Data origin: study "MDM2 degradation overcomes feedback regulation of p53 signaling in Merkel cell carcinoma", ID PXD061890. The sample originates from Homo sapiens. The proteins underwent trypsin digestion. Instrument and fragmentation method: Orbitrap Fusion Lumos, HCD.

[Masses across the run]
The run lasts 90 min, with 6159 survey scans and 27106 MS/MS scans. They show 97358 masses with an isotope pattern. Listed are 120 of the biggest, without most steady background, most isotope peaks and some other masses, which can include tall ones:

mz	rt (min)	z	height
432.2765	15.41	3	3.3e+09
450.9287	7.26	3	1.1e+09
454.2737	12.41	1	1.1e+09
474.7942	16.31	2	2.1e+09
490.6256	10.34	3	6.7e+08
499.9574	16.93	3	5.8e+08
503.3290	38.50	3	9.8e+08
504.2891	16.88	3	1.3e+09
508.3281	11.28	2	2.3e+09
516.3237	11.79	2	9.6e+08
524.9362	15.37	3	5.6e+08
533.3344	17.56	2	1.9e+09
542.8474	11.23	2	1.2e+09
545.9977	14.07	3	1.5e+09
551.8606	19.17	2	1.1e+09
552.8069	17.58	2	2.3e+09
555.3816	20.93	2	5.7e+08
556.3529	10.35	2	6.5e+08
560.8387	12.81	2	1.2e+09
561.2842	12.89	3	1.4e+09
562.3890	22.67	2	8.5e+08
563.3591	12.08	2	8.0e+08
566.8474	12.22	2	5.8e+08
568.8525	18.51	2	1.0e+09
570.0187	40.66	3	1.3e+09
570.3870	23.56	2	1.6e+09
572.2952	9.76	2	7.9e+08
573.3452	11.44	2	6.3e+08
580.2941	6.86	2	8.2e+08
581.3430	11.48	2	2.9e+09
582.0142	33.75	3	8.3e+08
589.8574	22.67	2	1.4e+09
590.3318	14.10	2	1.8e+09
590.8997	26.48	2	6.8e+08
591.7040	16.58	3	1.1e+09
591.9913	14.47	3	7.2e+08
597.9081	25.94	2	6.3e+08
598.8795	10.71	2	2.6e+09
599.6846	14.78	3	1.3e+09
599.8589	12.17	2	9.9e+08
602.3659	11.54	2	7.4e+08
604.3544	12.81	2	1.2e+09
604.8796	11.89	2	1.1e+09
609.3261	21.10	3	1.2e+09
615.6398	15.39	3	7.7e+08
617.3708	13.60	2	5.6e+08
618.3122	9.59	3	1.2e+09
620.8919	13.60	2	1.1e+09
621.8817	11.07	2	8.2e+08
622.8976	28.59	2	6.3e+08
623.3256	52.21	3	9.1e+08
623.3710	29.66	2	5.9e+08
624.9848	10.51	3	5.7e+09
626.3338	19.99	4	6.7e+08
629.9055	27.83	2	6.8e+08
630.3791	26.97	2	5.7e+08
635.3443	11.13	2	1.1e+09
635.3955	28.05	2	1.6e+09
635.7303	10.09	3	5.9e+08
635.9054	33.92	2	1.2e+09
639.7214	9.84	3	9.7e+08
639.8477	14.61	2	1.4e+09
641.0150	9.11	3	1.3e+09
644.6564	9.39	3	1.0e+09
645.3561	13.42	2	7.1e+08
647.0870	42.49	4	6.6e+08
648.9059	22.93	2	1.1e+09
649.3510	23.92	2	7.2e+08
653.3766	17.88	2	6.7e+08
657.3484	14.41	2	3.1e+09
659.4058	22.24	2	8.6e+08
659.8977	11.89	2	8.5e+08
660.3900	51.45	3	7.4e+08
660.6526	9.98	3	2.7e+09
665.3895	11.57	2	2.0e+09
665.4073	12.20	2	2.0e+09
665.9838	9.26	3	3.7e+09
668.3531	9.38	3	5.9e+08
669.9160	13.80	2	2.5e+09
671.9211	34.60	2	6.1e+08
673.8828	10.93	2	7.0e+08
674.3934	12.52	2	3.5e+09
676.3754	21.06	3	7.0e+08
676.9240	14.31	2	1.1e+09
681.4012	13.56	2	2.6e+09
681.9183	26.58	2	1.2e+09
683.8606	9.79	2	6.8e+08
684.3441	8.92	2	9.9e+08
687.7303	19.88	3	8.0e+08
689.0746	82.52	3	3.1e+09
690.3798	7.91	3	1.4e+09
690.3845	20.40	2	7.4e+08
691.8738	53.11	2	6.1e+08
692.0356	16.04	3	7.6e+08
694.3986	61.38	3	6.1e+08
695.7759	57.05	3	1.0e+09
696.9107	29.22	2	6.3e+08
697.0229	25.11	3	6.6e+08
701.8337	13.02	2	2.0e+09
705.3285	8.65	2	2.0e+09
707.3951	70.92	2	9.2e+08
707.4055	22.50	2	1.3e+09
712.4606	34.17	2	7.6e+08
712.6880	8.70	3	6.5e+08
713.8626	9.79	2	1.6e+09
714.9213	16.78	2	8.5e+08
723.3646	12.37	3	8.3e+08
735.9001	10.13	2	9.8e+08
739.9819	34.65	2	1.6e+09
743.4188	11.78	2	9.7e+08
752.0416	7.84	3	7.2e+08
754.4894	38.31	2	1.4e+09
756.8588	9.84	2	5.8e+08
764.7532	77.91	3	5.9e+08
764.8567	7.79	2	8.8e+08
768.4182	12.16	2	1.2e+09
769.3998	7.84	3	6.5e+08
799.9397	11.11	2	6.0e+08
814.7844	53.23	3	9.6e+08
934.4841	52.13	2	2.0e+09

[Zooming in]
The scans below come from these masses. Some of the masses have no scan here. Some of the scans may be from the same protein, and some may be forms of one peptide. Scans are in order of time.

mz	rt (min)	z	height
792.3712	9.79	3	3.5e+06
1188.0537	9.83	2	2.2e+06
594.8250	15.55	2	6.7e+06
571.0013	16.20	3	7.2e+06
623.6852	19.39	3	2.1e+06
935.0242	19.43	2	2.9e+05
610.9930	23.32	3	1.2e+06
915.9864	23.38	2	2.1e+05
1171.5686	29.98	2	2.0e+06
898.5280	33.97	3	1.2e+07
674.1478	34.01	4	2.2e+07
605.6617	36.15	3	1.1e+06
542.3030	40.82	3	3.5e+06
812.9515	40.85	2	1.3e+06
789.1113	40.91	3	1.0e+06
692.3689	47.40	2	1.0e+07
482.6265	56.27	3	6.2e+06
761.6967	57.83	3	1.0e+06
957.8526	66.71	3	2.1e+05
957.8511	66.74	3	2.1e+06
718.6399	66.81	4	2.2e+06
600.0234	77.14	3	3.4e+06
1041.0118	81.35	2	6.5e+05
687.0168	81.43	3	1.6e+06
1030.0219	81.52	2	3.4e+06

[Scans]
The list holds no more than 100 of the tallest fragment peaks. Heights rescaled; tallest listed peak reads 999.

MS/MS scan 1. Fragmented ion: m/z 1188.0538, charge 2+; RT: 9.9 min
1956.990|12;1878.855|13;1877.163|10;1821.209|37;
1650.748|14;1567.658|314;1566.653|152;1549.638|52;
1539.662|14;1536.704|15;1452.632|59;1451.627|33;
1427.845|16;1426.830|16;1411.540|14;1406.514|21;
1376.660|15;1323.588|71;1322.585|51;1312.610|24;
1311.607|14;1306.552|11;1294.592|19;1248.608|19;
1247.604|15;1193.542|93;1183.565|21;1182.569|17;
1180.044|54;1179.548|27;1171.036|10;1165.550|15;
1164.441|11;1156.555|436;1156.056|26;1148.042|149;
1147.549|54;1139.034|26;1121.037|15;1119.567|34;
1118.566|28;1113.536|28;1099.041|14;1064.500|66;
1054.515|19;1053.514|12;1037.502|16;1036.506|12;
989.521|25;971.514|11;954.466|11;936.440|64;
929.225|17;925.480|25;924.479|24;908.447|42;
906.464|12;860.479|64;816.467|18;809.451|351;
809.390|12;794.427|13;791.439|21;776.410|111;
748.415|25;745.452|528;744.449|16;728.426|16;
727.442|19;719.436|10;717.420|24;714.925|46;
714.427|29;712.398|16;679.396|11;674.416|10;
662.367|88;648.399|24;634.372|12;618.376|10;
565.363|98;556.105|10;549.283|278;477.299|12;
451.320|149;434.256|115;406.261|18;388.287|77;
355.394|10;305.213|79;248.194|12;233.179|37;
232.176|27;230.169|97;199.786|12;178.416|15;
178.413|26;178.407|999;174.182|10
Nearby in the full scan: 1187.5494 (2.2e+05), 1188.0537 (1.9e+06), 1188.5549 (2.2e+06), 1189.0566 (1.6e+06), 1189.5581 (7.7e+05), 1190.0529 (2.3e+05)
Peptide matches: {"[TMTpro]-EDLNC[Carbamidomethyl]QEEEDPM[Oxidation]NK[TMTpro]": "99%"}
Protein: Eukaryotic translation initiation factor 3 subunit G (EIF3G, O75821)
Fragment assignments:
305.213,tag ion
406.261,a1
434.256,b1
451.320,y1
549.283,b2
565.363,y2
634.372,a3
648.399,y3-CH4SO
662.367,b3
712.398,y3
745.452,y4-CH4SO
748.415,a4
776.410,b4
791.439,y4-H2O
809.451,y4
860.479,y5-CH4SO
906.464,y5-H2O
908.447,a5
924.479,y5
925.480,y5 iso1
936.440,b5
989.521,y6-CH4SO
1036.506,a6
1053.514,y6
1064.500,b6
1118.566,y7-CH4SO
1119.567,y7-CH4SO iso1
1156.056,p-CH4SO(2+)
1165.550,a7
1179.548,p-NH3(2+)
1180.044,p-NH3(2+) iso1
1182.569,y7
1183.565,y7 iso1
1193.542,b7
1247.604,y8-CH4SO
1248.608,y8-CH4SO iso1
1294.592,a8
1311.607,y8
1322.585,b8
1323.588,b8 iso1
1451.627,b9
1549.638,b10-NH3
1566.653,b10

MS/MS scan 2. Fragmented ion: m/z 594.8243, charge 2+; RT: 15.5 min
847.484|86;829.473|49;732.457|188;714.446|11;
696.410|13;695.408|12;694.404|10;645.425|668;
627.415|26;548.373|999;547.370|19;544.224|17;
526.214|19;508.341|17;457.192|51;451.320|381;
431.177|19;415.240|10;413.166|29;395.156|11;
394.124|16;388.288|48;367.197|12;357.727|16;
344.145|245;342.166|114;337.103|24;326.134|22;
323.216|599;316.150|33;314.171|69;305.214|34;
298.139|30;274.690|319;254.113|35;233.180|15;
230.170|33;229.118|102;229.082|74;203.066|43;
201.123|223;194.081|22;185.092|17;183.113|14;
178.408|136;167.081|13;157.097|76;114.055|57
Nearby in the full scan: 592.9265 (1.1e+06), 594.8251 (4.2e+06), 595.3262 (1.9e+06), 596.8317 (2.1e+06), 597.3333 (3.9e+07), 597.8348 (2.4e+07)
Peptide matches: {"[Acetyl]-ADLDSPPK[TMTpro]": "99%"}
Protein: Conserved oligomeric Golgi complex subunit 4 (COG4, Q9H9E3)
Fragment assignments:
114.055,b1
157.097,internal-SP-CO
167.081,internal-SP-H2O
185.092,internal-SP
201.123,internal-DL-CO
203.066,internal-DS
229.082,b2
229.118,internal-DL
298.139,internal-LDS-H2O
305.214,tag ion
314.171,a3
316.150,internal-LDS
342.166,b3
344.145,internal-DLD
357.727,y4-H2O(2+)
415.240,y5-H2O(2+)
431.177,internal-DLDS
451.320,y1
457.192,b4
526.214,b5-H2O
544.224,b5
548.373,y2
627.415,y3-H2O
645.425,y3
714.446,y4-H2O
732.457,y4
829.473,y5-H2O
847.484,y5

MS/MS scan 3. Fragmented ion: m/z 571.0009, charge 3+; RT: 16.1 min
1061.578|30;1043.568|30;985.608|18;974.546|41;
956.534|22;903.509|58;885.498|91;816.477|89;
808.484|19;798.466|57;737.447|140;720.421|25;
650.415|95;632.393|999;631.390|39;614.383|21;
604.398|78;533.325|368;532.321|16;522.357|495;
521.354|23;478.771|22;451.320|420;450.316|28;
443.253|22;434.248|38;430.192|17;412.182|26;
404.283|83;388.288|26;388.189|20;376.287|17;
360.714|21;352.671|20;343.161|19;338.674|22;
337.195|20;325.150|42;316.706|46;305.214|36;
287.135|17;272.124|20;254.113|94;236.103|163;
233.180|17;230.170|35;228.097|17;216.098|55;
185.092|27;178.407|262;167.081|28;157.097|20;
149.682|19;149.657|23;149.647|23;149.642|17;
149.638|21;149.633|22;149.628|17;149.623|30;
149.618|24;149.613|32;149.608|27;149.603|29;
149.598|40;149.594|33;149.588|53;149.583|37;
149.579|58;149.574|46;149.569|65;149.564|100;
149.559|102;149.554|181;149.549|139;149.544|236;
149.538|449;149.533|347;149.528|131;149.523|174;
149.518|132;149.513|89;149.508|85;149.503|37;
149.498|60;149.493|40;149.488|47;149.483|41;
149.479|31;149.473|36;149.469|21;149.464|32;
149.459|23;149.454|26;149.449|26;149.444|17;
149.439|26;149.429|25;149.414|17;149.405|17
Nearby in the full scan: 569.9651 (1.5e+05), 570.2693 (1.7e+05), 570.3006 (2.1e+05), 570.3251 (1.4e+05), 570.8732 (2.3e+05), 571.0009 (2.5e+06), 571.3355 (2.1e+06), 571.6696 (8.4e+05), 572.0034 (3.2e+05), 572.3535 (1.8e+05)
Peptide matches: {"[TMTpro]-VEVPSSASQAK[TMTpro]": "99%"}
Protein: Isoform 2 of 28S rRNA (cytosine-C(5))-methyltransferase (NSUN5, Q96P11-2)
Fragment assignments:
157.097,internal-PS-CO
167.081,internal-PS-H2O
185.092,internal-PS
216.098,internal-SQ
254.113,internal-PSS-H2O
272.124,internal-PSS
287.135,internal-ASQ
305.214,tag ion
343.161,internal-PSSA
360.714,y4-NH3(2+)
376.287,a1
404.283,b1
430.192,internal-PSSAS
451.320,y1
522.357,y2
533.325,b2
604.398,a3
614.383,b3-H2O
632.393,b3
650.415,y3
720.421,y4-NH3
737.447,y4
798.466,b5-H2O
808.484,y5
816.477,b5
885.498,b6-H2O
903.509,b6
956.534,b7-H2O
974.546,b7
1043.568,b8-H2O
1061.578,b8

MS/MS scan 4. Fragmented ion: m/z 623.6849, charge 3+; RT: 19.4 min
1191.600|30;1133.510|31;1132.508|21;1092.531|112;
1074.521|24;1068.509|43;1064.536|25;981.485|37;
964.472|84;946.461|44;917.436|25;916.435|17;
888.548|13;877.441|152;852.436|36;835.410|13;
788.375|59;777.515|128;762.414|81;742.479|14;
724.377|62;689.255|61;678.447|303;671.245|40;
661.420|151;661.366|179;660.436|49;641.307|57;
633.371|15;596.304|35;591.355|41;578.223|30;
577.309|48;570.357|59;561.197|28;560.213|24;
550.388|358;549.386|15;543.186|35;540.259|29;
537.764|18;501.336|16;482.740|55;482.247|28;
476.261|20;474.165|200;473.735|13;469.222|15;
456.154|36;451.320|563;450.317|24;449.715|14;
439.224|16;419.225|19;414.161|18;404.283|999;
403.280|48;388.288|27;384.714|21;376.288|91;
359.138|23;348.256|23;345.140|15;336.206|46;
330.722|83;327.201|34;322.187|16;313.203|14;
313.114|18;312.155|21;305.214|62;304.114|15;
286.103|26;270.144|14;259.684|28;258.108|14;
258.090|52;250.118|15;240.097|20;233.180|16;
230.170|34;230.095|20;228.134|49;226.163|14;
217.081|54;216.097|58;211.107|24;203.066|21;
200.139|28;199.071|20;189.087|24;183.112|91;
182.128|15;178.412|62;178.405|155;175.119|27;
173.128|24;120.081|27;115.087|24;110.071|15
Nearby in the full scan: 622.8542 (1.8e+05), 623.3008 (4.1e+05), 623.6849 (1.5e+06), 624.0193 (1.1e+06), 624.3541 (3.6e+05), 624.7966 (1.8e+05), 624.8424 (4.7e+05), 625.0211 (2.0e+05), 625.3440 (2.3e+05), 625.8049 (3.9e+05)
Peptide matches: {"[TMTpro]-VPC[Carbamidomethyl]TDSQVQVK[TMTpro]": "99%"}
Protein: ZZ-type zinc finger-containing protein 3 (ZZZ3, Q8IYH5)
Fragment assignments:
189.087,internal-TD-CO
199.071,internal-TD-H2O
200.139,internal-QV-CO
203.066,internal-DS
216.097,internal-SQ
217.081,internal-TD
226.163,y1(2+)
228.134,internal-QV
230.095,internal-PC[Carbamidomethyl]-CO
258.090,internal-PC[Carbamidomethyl]
286.103,internal-TDS-H2O
304.114,internal-TDS
305.214,tag ion
327.201,internal-VQV
359.138,internal-PC[Carbamidomethyl]T
376.288,a1
404.283,b1
451.320,y1
474.165,internal-PC[Carbamidomethyl]TD
501.336,b2
550.388,y2
561.197,internal-PC[Carbamidomethyl]TDS
633.371,a3
660.436,y3-H2O
661.366,b3
661.420,y3-NH3
678.447,y3
689.255,internal-PC[Carbamidomethyl]TDSQ
724.377,y10-H2O(2+)
762.414,b4
777.515,y4
877.441,b5
888.548,y5-NH3
946.461,b6-H2O
964.472,b6
1064.536,a7
1074.521,b7-H2O
1092.531,b7
1191.600,b8

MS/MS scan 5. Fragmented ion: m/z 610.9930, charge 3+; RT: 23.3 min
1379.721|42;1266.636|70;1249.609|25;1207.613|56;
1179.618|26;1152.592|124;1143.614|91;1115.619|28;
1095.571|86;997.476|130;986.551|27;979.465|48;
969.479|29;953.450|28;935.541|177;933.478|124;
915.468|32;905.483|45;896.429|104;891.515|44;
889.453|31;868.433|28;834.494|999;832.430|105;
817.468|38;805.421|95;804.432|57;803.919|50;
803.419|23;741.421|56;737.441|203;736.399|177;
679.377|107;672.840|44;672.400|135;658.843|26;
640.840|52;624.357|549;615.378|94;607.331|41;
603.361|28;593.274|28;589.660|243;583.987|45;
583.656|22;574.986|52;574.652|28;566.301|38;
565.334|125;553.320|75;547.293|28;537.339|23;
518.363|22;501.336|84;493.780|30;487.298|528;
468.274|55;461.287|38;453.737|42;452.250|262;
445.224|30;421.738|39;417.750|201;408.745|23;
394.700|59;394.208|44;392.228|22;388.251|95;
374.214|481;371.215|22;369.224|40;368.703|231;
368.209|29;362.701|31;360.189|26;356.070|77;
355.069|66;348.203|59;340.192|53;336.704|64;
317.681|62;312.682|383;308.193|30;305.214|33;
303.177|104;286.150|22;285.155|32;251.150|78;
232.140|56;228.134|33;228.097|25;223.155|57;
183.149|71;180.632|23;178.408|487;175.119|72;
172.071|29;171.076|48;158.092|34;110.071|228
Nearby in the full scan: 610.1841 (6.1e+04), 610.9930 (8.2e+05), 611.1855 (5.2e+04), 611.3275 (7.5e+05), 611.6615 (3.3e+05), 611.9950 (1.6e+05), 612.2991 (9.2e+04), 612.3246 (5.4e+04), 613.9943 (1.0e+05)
Peptide matches: {"[TMTpro]-M[Oxidation]LNGC[Carbamidomethyl]TPLHLAAGR": "99%"}
Protein: NF-kappa-B inhibitor epsilon (NFKBIE, O00221)
Fragment assignments:
110.071,immonium H
158.092,y1-NH3
172.071,internal-NG
175.119,y1
223.155,internal-LH-CO
228.134,internal-LN
232.140,y2
251.150,internal-LH
285.155,internal-LNG
286.150,y3-NH3
303.177,y3
305.214,tag ion
312.682,y6(2+)
348.203,internal-PLH
369.224,y7(2+)
374.214,y4
417.750,y8(2+)
452.250,b1
461.287,internal-PLHL
468.274,y9(2+)
487.298,y5
501.336,b2-CH4SO
537.339,a2
565.334,b2
589.660,p-CH4SO(3+)
603.361,internal-PLHLAA
607.331,y6-NH3
615.378,b3-CH4SO
624.357,y6
672.400,b4-CH4SO
672.840,b9(2+)
679.377,b3
736.399,b4
737.441,y7
817.468,y8-NH3
832.430,b5-CH4SO
834.494,y8
868.433,a5
896.429,b5
933.478,b6-CH4SO
935.541,y9
969.479,a6
979.465,b6-H2O
997.476,b6
1095.571,y10
1143.614,b8-CH4SO
1152.592,y11
1179.618,a8
1207.613,b8
1249.609,y12-NH3
1266.636,y12
1379.721,y13

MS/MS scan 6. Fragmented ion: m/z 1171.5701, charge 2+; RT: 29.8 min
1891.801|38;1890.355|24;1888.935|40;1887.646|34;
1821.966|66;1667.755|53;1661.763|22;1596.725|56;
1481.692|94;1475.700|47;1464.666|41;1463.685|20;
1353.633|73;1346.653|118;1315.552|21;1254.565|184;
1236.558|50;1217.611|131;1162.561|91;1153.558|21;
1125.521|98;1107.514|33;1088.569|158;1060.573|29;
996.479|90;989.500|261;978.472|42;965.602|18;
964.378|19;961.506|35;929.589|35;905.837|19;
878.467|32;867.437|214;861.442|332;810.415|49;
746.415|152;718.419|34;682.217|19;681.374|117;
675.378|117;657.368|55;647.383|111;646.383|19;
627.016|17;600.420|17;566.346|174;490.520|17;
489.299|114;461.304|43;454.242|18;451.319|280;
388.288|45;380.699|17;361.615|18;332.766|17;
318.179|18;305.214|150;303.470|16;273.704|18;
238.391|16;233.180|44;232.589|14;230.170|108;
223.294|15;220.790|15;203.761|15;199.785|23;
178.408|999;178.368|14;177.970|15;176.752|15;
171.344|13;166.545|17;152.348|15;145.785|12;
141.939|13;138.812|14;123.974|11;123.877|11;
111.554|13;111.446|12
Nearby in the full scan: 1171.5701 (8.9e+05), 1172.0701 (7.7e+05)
Peptide matches: {"[TMTpro]-PSWADQVEEEGEDDK[TMTpro]": "99%"}
Protein: Eukaryotic translation initiation factor 3 subunit G (EIF3G, O75821)
Fragment assignments:
305.214,tag ion
451.319,y1
461.304,a2
489.299,b2
566.346,y2
647.383,a3
657.368,b3-H2O
675.378,b3
681.374,y3
718.419,a4
746.415,b4
810.415,y4
861.442,b5
867.437,y5
961.506,a6
978.472,y6-H2O
989.500,b6
996.479,y6
1060.573,a7
1088.569,b7
1107.514,y7-H2O
1125.521,y7
1162.561,p-H2O(2+)
1217.611,b8
1236.558,y8-H2O
1254.565,y8
1346.653,b9
1353.633,y9
1463.685,y10-H2O
1464.666,y10-NH3
1475.700,b10
1481.692,y10
1596.725,y11
1661.763,b12
1667.755,y12
1891.801,b14

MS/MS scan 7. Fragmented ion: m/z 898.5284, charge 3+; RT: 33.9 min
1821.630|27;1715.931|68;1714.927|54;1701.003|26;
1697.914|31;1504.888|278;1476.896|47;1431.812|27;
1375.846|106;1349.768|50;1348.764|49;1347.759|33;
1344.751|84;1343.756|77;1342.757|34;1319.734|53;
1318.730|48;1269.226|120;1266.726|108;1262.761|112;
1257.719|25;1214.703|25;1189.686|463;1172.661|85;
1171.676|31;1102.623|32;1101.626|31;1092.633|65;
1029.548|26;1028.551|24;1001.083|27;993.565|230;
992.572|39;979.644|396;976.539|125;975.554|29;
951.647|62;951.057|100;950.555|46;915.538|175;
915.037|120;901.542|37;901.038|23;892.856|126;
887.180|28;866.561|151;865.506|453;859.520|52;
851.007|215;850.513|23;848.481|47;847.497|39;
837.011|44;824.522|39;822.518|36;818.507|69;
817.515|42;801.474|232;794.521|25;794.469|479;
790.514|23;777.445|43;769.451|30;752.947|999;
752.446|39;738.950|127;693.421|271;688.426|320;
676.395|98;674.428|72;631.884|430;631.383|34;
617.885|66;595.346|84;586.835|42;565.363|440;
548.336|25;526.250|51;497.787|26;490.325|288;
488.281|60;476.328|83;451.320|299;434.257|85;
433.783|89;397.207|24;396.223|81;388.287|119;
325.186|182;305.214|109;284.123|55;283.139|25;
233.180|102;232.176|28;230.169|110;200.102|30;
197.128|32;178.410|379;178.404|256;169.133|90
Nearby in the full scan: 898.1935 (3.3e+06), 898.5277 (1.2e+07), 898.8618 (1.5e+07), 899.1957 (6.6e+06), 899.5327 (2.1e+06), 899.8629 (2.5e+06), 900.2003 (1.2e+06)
Peptide matches: {"[TMTpro]-EK[TMTpro]LPGELEPVQATQNK[TMTpro]": "99%"}
Protein: Eukaryotic translation initiation factor 3 subunit G (EIF3G, O75821)
Fragment assignments:
169.133,internal-PV-CO
197.128,internal-PV
200.102,internal-QA
284.123,internal-PGE
305.214,tag ion
325.186,internal-PVQ
396.223,internal-PVQA
397.207,internal-LPGE
433.783,b2(2+)
434.257,b1
451.320,y1
488.281,y6-H2O(2+)
490.325,b3(2+)
526.250,internal-PGELE
548.336,y2-NH3
565.363,y2
586.835,y8-NH3(2+)
595.346,y8(2+)
631.884,b6(2+)
676.395,y3-NH3
688.426,b7(2+)
693.421,y3
752.947,b8(2+)
777.445,y4-NH3
794.469,y4
801.474,b9(2+)
847.497,y5-H2O
848.481,y5-NH3
851.007,b10(2+)
865.506,y5
866.561,b2
892.856,p-NH3(3+)
915.037,b11(2+)
915.538,b11(2+) iso1
950.555,b12(2+)
951.057,b12(2+) iso1
951.647,a3
975.554,y6-H2O
976.539,y6-NH3
979.644,b3
992.572,b13-NH3(2+)
993.565,y6
1001.083,b13(2+)
1092.633,y7
1171.676,y8-H2O
1172.661,y8-NH3
1189.686,y8
1262.761,b6
1318.730,y9
1319.734,y9 iso1
1375.846,b7
1431.812,y10
1476.896,a8
1504.888,b8
1697.914,y13-NH3
1701.003,b10
1714.927,y13
1715.931,y13 iso1

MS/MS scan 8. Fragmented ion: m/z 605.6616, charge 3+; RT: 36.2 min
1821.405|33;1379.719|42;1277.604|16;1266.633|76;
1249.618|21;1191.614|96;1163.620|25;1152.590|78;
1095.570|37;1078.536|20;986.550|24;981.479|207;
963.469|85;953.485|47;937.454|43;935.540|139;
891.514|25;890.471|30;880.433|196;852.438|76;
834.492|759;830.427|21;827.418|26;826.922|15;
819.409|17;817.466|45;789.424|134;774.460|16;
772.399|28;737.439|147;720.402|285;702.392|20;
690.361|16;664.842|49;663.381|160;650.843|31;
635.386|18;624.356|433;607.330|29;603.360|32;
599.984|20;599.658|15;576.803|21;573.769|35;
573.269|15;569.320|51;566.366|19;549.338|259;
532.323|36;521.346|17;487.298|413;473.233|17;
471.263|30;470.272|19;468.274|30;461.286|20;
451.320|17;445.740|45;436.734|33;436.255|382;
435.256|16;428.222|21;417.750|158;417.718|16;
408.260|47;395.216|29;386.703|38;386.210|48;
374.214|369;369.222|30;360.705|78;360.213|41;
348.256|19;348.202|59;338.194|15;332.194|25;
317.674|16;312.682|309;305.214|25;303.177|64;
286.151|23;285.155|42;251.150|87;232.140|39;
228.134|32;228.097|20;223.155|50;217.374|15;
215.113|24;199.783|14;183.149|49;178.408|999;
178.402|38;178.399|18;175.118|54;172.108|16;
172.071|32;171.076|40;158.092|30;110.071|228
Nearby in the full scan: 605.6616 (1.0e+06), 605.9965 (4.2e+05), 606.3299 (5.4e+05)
Relative to scan 5, this peptide measures about 15.99 Da lighter. Shared peaks include scan 5's y8, y8(2+), y9, y9(2+), y10, y11, y12 and y13. Shifted by that mass: scan 5's b1 to 436.255, b2 to 549.338, b3 to 663.381, b4 to 720.402, b5 to 880.433.
Peptide matches: {"[TMTpro]-MLNGC[Carbamidomethyl]TPLHLAAGR": "99%"}
Protein: NF-kappa-B inhibitor epsilon (NFKBIE, O00221)
Fragment assignments:
110.071,immonium H
158.092,y1-NH3
172.071,internal-NG
175.118,y1
215.113,y2-NH3
223.155,internal-LH-CO
228.134,internal-LN
232.140,y2
251.150,internal-LH
285.155,internal-LNG
286.151,y3-NH3
303.177,y3
305.214,tag ion
312.682,y6(2+)
348.202,internal-PLH
369.222,y7(2+)
374.214,y4
408.260,a1
417.750,y8(2+)
436.255,b1
461.286,internal-PLHL
468.274,y9(2+)
470.272,y5-NH3
487.298,y5
521.346,a2
532.323,internal-PLHLA
549.338,b2
576.803,y11(2+)
599.658,p-H2O(3+)
599.984,p-NH3(3+)
603.360,internal-PLHLAA
607.330,y6-NH3
624.356,y6
635.386,a3
663.381,b3
664.842,b9(2+)
690.361,y13(2+)
702.392,b4-H2O
720.402,b4
737.439,y7
817.466,y8-NH3
834.492,y8
852.438,a5
880.433,b5
935.540,y9
953.485,a6
963.469,b6-H2O
981.479,b6
1078.536,b7
1095.570,y10
1152.590,y11
1163.620,a8
1191.614,b8
1249.618,y12-NH3
1266.633,y12
1379.719,y13

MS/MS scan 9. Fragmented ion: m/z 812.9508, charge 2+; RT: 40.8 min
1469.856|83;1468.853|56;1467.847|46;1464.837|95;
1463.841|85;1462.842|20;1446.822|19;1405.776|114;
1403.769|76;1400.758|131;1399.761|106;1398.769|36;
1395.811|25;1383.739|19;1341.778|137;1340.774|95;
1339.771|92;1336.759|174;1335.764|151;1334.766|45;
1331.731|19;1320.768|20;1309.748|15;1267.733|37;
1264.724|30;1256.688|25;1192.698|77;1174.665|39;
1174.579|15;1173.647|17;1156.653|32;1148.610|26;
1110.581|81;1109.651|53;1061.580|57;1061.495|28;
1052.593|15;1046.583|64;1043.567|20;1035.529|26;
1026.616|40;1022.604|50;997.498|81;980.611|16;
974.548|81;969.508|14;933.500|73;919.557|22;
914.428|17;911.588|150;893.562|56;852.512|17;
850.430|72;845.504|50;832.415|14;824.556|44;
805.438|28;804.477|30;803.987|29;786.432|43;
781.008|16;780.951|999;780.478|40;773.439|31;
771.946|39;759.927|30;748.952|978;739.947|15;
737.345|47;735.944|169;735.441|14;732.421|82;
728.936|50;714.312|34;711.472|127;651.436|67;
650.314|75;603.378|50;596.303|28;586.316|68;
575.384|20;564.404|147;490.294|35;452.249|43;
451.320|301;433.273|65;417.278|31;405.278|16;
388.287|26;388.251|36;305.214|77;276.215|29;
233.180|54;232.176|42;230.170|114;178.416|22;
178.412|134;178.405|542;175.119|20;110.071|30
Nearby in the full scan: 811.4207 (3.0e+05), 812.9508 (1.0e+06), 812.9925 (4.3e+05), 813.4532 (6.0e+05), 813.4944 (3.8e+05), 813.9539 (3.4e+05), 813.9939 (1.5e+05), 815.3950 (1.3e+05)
Peptide matches: {"[TMTpro]-M[Oxidation]M[Oxidation]DSLFLK[TMTpro]": "90%"}
Protein: U3 small nucleolar ribonucleoprotein protein MPP10 (MPHOSPH10, O00566)
Fragment assignments:
305.214,tag ion
451.320,y1
452.249,b1
564.404,y2
650.314,b3-CH4SO
711.472,y3
714.312,b3
737.345,b4-CH4SO
780.951,p-CH4SO(2+)
824.556,y4
850.430,b5-CH4SO
911.588,y5
914.428,b5
997.498,b6-CH4SO
1026.616,y6
1061.495,b6
1109.651,y7-CH4SO
1110.581,b7-CH4SO
1173.647,y7
1174.579,b7

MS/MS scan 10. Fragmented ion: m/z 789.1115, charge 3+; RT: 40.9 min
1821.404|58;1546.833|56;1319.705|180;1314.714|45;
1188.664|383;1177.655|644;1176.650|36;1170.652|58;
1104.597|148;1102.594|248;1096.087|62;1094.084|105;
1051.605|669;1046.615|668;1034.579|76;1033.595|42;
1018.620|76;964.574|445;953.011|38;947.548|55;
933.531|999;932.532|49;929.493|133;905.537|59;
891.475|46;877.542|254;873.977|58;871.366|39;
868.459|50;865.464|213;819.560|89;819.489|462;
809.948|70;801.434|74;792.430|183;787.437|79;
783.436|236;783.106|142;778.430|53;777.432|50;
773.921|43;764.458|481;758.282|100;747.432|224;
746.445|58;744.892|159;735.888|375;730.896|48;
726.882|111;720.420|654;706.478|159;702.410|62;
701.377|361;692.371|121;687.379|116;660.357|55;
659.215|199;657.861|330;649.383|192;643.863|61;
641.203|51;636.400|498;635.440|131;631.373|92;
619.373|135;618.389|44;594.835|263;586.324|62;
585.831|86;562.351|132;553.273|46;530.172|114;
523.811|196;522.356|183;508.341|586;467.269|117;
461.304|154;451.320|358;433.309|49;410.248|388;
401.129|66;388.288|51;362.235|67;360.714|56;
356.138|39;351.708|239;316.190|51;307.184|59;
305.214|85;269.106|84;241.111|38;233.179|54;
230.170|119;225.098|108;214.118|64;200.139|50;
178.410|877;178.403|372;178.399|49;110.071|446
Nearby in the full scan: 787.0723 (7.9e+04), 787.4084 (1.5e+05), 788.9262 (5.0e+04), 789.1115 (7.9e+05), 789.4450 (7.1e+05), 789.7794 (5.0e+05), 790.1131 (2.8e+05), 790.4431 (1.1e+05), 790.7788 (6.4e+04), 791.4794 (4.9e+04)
Peptide matches: {"[TMTpro]-GVTSAVNIMHSSLQQGK[TMTpro]": "99%"}
Protein: Conserved oligomeric Golgi complex subunit 4 (COG4, Q9H9E3)
Fragment assignments:
110.071,immonium H
214.118,internal-VN
225.098,internal-HS
241.111,internal-MH-CO
269.106,internal-MH
305.214,tag ion
356.138,internal-MHS
362.235,b1
433.309,a2
451.320,y1
461.304,b2
508.341,y2
562.351,b3
585.831,y8-H2O(2+)
586.324,y8-NH3(2+)
594.835,y8(2+)
618.389,y3-H2O
619.373,y3-NH3
631.373,b4-H2O
636.400,y3
649.383,b4
657.861,b10(2+)
660.357,y9(2+)
692.371,b11-H2O(2+)
701.377,b11(2+)
702.410,b5-H2O
720.420,b5
735.888,b12-H2O(2+)
744.892,b12(2+)
746.445,y4-H2O
747.432,y4-NH3
764.458,y4
773.921,y11(2+)
783.106,p-H2O(3+)
783.436,p-NH3(3+)
792.430,b13-H2O(2+)
801.434,b13(2+)
819.489,b6
865.464,b14(2+)
877.542,y5
905.537,a7
929.493,b15(2+)
933.531,b7
947.548,y6-NH3
953.011,y15(2+)
964.574,y6
1018.620,a8
1033.595,y7-H2O
1034.579,y7-NH3
1046.615,b8
1051.605,y7
1170.652,y8-H2O
1177.655,b9
1188.664,y8
1314.714,b10
1319.705,y9
1546.833,y11

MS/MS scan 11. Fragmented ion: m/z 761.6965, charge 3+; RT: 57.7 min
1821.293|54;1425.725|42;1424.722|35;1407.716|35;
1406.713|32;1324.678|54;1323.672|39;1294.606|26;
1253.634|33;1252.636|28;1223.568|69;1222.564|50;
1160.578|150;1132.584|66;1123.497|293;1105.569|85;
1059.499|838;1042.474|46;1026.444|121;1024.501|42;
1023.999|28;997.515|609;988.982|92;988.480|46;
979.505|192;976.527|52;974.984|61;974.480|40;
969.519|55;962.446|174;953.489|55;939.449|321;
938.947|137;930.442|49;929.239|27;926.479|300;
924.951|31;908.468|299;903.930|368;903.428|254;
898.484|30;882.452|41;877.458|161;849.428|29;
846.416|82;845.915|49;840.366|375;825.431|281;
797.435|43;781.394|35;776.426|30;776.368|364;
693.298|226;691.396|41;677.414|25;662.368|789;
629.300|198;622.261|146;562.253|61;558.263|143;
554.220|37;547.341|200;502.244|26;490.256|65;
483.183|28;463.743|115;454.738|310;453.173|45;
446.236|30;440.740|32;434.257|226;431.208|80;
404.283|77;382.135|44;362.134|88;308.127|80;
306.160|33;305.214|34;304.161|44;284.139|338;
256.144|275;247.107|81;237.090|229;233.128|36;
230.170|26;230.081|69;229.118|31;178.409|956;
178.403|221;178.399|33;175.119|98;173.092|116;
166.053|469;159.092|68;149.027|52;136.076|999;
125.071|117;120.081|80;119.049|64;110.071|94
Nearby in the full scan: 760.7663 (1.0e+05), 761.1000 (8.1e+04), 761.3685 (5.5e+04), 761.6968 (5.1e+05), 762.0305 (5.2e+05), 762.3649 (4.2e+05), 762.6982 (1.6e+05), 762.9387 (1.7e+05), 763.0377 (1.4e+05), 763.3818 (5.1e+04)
Peptide matches: {"[TMTpro]-EIDYTAYPWFAGNM[Oxidation]ER": "99%"}
Protein: Guanine nucleotide exchange factor VAV2 (VAV2, P52735)
Fragment assignments:
120.081,immonium F
136.076,immonium Y
159.092,immonium W
175.119,y1
304.161,y2
305.214,tag ion
431.208,internal-PWF
434.257,b1
502.244,internal-PWFA
547.341,b2
558.263,y5-CH4SO
562.253,y9(2+)
622.261,y5
629.300,y6-CH4SO
662.368,b3
693.298,y6
776.368,y7-CH4SO
797.435,a4
825.431,b4
840.366,y7
898.484,a5
908.468,b5-H2O
926.479,b5
962.446,y8-CH4SO
969.519,a6
979.505,b6-H2O
997.515,b6
1026.444,y8
1059.499,y9-CH4SO
1123.497,y9
1132.584,a7
1160.578,b7
1222.564,y10-CH4SO
1223.568,y10-CH4SO iso1

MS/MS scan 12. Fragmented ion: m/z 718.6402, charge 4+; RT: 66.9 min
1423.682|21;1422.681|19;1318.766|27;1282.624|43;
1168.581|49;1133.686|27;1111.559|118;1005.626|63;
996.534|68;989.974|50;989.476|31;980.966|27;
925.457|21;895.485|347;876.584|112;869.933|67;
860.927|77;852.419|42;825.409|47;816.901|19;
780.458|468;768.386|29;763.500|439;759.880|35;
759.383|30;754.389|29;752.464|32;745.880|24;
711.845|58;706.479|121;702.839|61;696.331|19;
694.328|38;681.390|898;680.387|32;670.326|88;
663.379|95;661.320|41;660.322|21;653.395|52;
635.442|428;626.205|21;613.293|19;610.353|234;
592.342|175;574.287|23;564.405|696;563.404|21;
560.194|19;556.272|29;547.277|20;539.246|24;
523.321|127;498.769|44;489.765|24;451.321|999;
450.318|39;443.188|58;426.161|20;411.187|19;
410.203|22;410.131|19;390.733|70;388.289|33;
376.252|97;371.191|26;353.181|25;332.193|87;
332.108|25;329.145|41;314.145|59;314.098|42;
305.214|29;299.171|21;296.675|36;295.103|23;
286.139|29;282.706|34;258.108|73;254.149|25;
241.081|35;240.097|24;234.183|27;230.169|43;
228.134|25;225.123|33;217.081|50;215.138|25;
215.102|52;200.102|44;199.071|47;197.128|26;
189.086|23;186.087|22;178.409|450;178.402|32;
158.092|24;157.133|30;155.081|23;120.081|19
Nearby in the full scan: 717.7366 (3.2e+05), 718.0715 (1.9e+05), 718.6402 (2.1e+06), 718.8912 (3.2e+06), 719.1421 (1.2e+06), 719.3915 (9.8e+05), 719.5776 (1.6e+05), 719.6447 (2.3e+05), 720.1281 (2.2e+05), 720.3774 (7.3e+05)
Peptide matches: {"[TMTpro]-AFSAVDTDGNGTINAQELGAALK[TMTpro]": "99%"}
Protein: Calmodulin-like protein 5 (CALML5, Q9NZT1)
Fragment assignments:
120.081,immonium F
158.092,internal-NA-CO
186.087,internal-NA
189.086,internal-DT-CO
197.128,internal-TI-H2O
199.071,internal-DT-H2O
200.102,internal-AQ
215.102,internal-VD
215.138,internal-TI
217.081,internal-DT
228.134,internal-IN
240.097,internal-QE-H2O
258.108,internal-QE
282.706,y2(2+)
286.139,internal-AVD
299.171,internal-INA
305.214,tag ion
314.098,internal-DTD-H2O
314.145,internal-NAQ
329.145,internal-AQE
332.108,internal-DTD
353.181,internal-QEL-H2O
371.191,internal-QEL
376.252,b1
443.188,internal-NAQE
451.321,y1
523.321,b2
564.405,y2
592.342,b3-H2O
610.353,b3
635.442,y3
653.395,a4
663.379,b4-H2O
681.390,b4
706.479,y4
752.464,a5
763.500,y5
780.458,b5
876.584,y6
895.485,b6
996.534,b7
1005.626,y7
1111.559,b8
1133.686,y8
1168.581,b9
1282.624,b10
1318.766,y10
1422.681,b12-H2O
1423.682,b12-H2O iso1

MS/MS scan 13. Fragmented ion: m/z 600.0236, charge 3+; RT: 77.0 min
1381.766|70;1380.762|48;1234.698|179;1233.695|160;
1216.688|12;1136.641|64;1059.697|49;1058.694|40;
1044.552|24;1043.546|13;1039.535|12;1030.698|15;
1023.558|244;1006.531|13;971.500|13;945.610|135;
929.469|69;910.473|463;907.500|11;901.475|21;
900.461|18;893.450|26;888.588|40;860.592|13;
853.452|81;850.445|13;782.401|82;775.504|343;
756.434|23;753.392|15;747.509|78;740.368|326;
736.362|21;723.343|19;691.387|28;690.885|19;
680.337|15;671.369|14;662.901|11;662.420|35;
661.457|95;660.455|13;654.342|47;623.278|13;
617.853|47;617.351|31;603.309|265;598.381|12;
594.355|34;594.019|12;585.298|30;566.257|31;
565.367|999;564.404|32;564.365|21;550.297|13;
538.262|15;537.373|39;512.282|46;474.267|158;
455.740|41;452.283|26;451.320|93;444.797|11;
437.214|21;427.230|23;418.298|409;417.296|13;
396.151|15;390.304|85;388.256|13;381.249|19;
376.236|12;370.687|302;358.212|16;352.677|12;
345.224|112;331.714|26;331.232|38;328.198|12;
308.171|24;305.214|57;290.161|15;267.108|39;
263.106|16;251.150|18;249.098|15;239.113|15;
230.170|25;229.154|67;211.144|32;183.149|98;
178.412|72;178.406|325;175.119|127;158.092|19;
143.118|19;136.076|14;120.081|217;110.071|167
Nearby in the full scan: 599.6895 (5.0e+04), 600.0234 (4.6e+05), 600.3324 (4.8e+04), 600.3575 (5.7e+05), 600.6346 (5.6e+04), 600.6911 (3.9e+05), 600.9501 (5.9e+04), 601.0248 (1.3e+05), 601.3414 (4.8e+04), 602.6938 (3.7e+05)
Peptide matches: {"[TMTpro]-IFPLLGLHEEGLR": "99%"}
Protein: Conserved oligomeric Golgi complex subunit 4 (COG4, Q9H9E3)
Fragment assignments:
110.071,immonium H
120.081,immonium F
158.092,y1-NH3
175.119,y1
183.149,internal-PL-CO
211.144,internal-PL
239.113,internal-HE-CO
249.098,internal-HE-H2O
251.150,internal-LH
267.108,internal-HE
305.214,tag ion
308.171,internal-GLH
328.198,y3-NH3
345.224,y3
358.212,internal-FPL
370.687,y6(2+)
381.249,internal-PLLG
390.304,a1
396.151,internal-HEE
418.298,b1
427.230,y7(2+)
437.214,internal-GLHE
455.740,y8(2+)
474.267,y4
512.282,y9(2+)
537.373,a2
565.367,b2
585.298,y5-H2O
594.019,p-H2O(3+)
598.381,b8(2+)
603.309,y5
617.351,y11(2+)
617.853,y11(2+) iso1
662.420,b3
662.901,b9(2+)
690.885,y12(2+)
691.387,y12(2+) iso1
723.343,y6-NH3
740.368,y6
747.509,a4
775.504,b4
853.452,y7
860.592,a5
888.588,b5
893.450,y8-NH3
910.473,y8
945.610,b6
1006.531,y9-NH3
1023.558,y9
1030.698,a7
1058.694,b7
1059.697,b7 iso1
1136.641,y10
1233.695,y11
1234.698,y11 iso1
1380.762,y12
1381.766,y12 iso1

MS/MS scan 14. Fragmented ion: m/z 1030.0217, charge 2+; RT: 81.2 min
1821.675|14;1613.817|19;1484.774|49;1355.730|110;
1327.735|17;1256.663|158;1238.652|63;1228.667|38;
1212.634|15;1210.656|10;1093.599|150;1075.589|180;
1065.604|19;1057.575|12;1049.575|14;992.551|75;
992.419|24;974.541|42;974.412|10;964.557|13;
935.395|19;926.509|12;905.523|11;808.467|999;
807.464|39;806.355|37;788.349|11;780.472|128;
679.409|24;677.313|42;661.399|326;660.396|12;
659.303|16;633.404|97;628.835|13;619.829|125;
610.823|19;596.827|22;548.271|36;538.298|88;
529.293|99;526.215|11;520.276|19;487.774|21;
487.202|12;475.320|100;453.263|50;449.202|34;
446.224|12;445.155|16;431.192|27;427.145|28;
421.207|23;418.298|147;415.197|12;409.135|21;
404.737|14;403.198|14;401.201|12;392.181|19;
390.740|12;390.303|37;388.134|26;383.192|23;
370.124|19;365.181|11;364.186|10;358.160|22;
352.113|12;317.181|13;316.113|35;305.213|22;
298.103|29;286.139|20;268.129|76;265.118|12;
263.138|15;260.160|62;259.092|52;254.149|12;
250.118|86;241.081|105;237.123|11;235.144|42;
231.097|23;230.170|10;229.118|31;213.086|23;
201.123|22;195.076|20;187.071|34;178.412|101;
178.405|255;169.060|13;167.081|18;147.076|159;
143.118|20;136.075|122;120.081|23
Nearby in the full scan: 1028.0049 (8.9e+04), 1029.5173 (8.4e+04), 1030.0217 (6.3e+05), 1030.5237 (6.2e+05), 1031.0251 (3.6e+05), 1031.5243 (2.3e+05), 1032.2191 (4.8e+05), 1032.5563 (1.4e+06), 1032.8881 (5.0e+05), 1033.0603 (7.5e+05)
Peptide matches: {"[TMTpro]-IGWFPSTYVEEEGIQ": "99%"}
Protein: Guanine nucleotide exchange factor VAV2 (VAV2, P52735)
Fragment assignments:
120.081,immonium F
136.075,immonium Y
147.076,y1
169.060,internal-EG-H2O
187.071,internal-EG
201.123,internal-VE-CO
229.118,internal-VE
231.097,internal-EE-CO
235.144,internal-YV-CO
237.123,internal-TY-CO
241.081,internal-EE-H2O
259.092,internal-EE
260.160,y2
263.138,internal-YV
265.118,internal-TY
268.129,internal-PST-H2O
286.139,internal-PST
298.103,internal-EEG-H2O
305.213,tag ion
316.113,internal-EEG
317.181,y3
358.160,internal-VEE
364.186,internal-TYV
370.124,internal-EEE-H2O
388.134,internal-EEE
390.303,a1
392.181,internal-YVE
418.298,b1
445.155,internal-EEEG
446.224,y4
449.202,internal-PSTY
475.320,b2
487.202,internal-VEEE
548.271,internal-PSTYV
633.404,a3
661.399,b3
677.313,internal-PSTYVE
780.472,a4
808.467,b4
905.523,b5
964.557,a6
974.541,b6-H2O
992.551,b6
1065.604,a7
1075.589,b7-H2O
1093.599,b7
1228.667,a8
1238.652,b8-H2O
1256.663,b8
1327.735,a9
1355.730,b9
1484.774,b10
1613.817,b11

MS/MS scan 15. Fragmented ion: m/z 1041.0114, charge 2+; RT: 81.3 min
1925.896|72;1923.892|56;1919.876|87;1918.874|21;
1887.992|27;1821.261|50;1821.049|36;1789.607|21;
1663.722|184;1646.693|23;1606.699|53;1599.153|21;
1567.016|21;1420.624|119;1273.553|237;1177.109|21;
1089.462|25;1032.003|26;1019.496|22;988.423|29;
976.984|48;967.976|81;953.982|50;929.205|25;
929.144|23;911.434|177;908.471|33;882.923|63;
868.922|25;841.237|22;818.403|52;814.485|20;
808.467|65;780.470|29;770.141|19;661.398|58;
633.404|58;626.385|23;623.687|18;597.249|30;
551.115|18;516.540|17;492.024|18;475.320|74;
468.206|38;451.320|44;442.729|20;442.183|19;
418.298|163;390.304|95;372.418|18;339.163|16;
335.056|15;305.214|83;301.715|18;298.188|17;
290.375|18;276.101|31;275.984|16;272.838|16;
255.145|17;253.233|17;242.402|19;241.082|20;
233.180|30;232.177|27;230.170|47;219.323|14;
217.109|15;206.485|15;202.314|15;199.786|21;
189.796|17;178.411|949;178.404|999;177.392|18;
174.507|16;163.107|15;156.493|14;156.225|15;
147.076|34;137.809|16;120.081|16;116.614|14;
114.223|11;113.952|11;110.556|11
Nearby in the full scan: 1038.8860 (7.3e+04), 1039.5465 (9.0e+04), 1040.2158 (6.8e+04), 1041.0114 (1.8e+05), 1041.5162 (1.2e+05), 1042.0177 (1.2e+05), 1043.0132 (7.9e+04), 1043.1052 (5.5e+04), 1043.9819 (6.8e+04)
Compared with scan 14, this peptide measures about 21.98 Da heavier. The peaks in common include that scan's b1, b2, b3, b4 and y1. Moved by the same mass: scan 14's y4 to 468.206.
Peptide matches: {"[TMTpro]-IGWFPSTYVEEEGIQ + a sodium ion in place of a proton (+21.982 Da) (site open)": "90%"}
Protein: Guanine nucleotide exchange factor VAV2 (VAV2, P52735)
Fragment assignments:
120.081,immonium F
147.076,y1
305.214,tag ion
390.304,a1
418.298,b1
468.206,y4
475.320,b2
597.249,y5
633.404,a3
661.398,b3
780.470,a4
808.467,b4
988.423,y8
1032.003,p-H2O(2+)
1089.462,y9
1273.553,y11
1420.624,y12
1606.699,y13
1646.693,y14-NH3
1663.722,y14

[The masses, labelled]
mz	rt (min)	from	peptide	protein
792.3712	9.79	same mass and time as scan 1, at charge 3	[TMTpro]-EDLNC[Carbamidomethyl]QEEEDPM[Oxidation]NK[TMTpro]	EIF3G
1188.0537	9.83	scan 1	[TMTpro]-EDLNC[Carbamidomethyl]QEEEDPM[Oxidation]NK[TMTpro]	EIF3G
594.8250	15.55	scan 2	[Acetyl]-ADLDSPPK[TMTpro]	COG4
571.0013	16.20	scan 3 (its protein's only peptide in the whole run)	[TMTpro]-VEVPSSASQAK[TMTpro]	NSUN5 (rests on one peptide)
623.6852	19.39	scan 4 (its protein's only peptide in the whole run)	[TMTpro]-VPC[Carbamidomethyl]TDSQVQVK[TMTpro]	ZZZ3 (rests on one peptide)
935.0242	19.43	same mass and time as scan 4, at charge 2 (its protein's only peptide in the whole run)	[TMTpro]-VPC[Carbamidomethyl]TDSQVQVK[TMTpro]	ZZZ3 (rests on one peptide)
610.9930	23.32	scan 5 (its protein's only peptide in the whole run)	[TMTpro]-M[Oxidation]LNGC[Carbamidomethyl]TPLHLAAGR	NFKBIE (rests on one peptide)
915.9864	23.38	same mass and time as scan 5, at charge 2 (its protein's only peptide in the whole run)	[TMTpro]-M[Oxidation]LNGC[Carbamidomethyl]TPLHLAAGR	NFKBIE (rests on one peptide)
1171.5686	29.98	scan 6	[TMTpro]-PSWADQVEEEGEDDK[TMTpro]	EIF3G
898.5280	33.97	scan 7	[TMTpro]-EK[TMTpro]LPGELEPVQATQNK[TMTpro]	EIF3G
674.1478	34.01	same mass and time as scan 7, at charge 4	[TMTpro]-EK[TMTpro]LPGELEPVQATQNK[TMTpro]	EIF3G
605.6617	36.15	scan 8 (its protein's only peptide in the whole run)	[TMTpro]-MLNGC[Carbamidomethyl]TPLHLAAGR	NFKBIE (rests on one peptide)
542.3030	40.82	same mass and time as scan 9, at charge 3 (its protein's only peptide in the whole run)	[TMTpro]-M[Oxidation]M[Oxidation]DSLFLK[TMTpro]	MPHOSPH10 (rests on one peptide)
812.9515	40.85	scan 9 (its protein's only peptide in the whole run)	[TMTpro]-M[Oxidation]M[Oxidation]DSLFLK[TMTpro]	MPHOSPH10 (rests on one peptide)
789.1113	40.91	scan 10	[TMTpro]-GVTSAVNIMHSSLQQGK[TMTpro]	COG4
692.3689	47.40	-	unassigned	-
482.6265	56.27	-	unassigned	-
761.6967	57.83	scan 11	[TMTpro]-EIDYTAYPWFAGNM[Oxidation]ER	VAV2
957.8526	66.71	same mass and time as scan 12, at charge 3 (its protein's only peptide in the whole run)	[TMTpro]-AFSAVDTDGNGTINAQELGAALK[TMTpro]	CALML5 (rests on one peptide)
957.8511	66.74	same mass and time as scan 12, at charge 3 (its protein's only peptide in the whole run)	[TMTpro]-AFSAVDTDGNGTINAQELGAALK[TMTpro]	CALML5 (rests on one peptide)
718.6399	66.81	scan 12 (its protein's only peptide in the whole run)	[TMTpro]-AFSAVDTDGNGTINAQELGAALK[TMTpro]	CALML5 (rests on one peptide)
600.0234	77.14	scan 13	[TMTpro]-IFPLLGLHEEGLR	COG4
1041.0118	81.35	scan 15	[TMTpro]-IGWFPSTYVEEEGIQ, carrying a sodium ion in place of a proton (+21.982 Da) at an undetermined site	VAV2
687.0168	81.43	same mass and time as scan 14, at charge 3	[TMTpro]-IGWFPSTYVEEEGIQ	VAV2
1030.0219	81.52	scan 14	[TMTpro]-IGWFPSTYVEEEGIQ	VAV2

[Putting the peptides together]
- Scans 1, 6 and 7: 3 peptides of Eukaryotic translation initiation factor 3 subunit G (EIF3G, O75821). These scans cover residues 10-24, 135-148 and 194-209 of its 320 residues.
- Scans 2, 10 and 13: 3 peptides of Conserved oligomeric Golgi complex subunit 4 (COG4, Q9H9E3). These scans cover residues 2-9, 221-233 and 512-528 of its 785 residues.
- Scans 11, 14 and 15: 2 peptides of Guanine nucleotide exchange factor VAV2 (VAV2, P52735). These scans cover residues 665-680 and 864-878 of its 878 residues.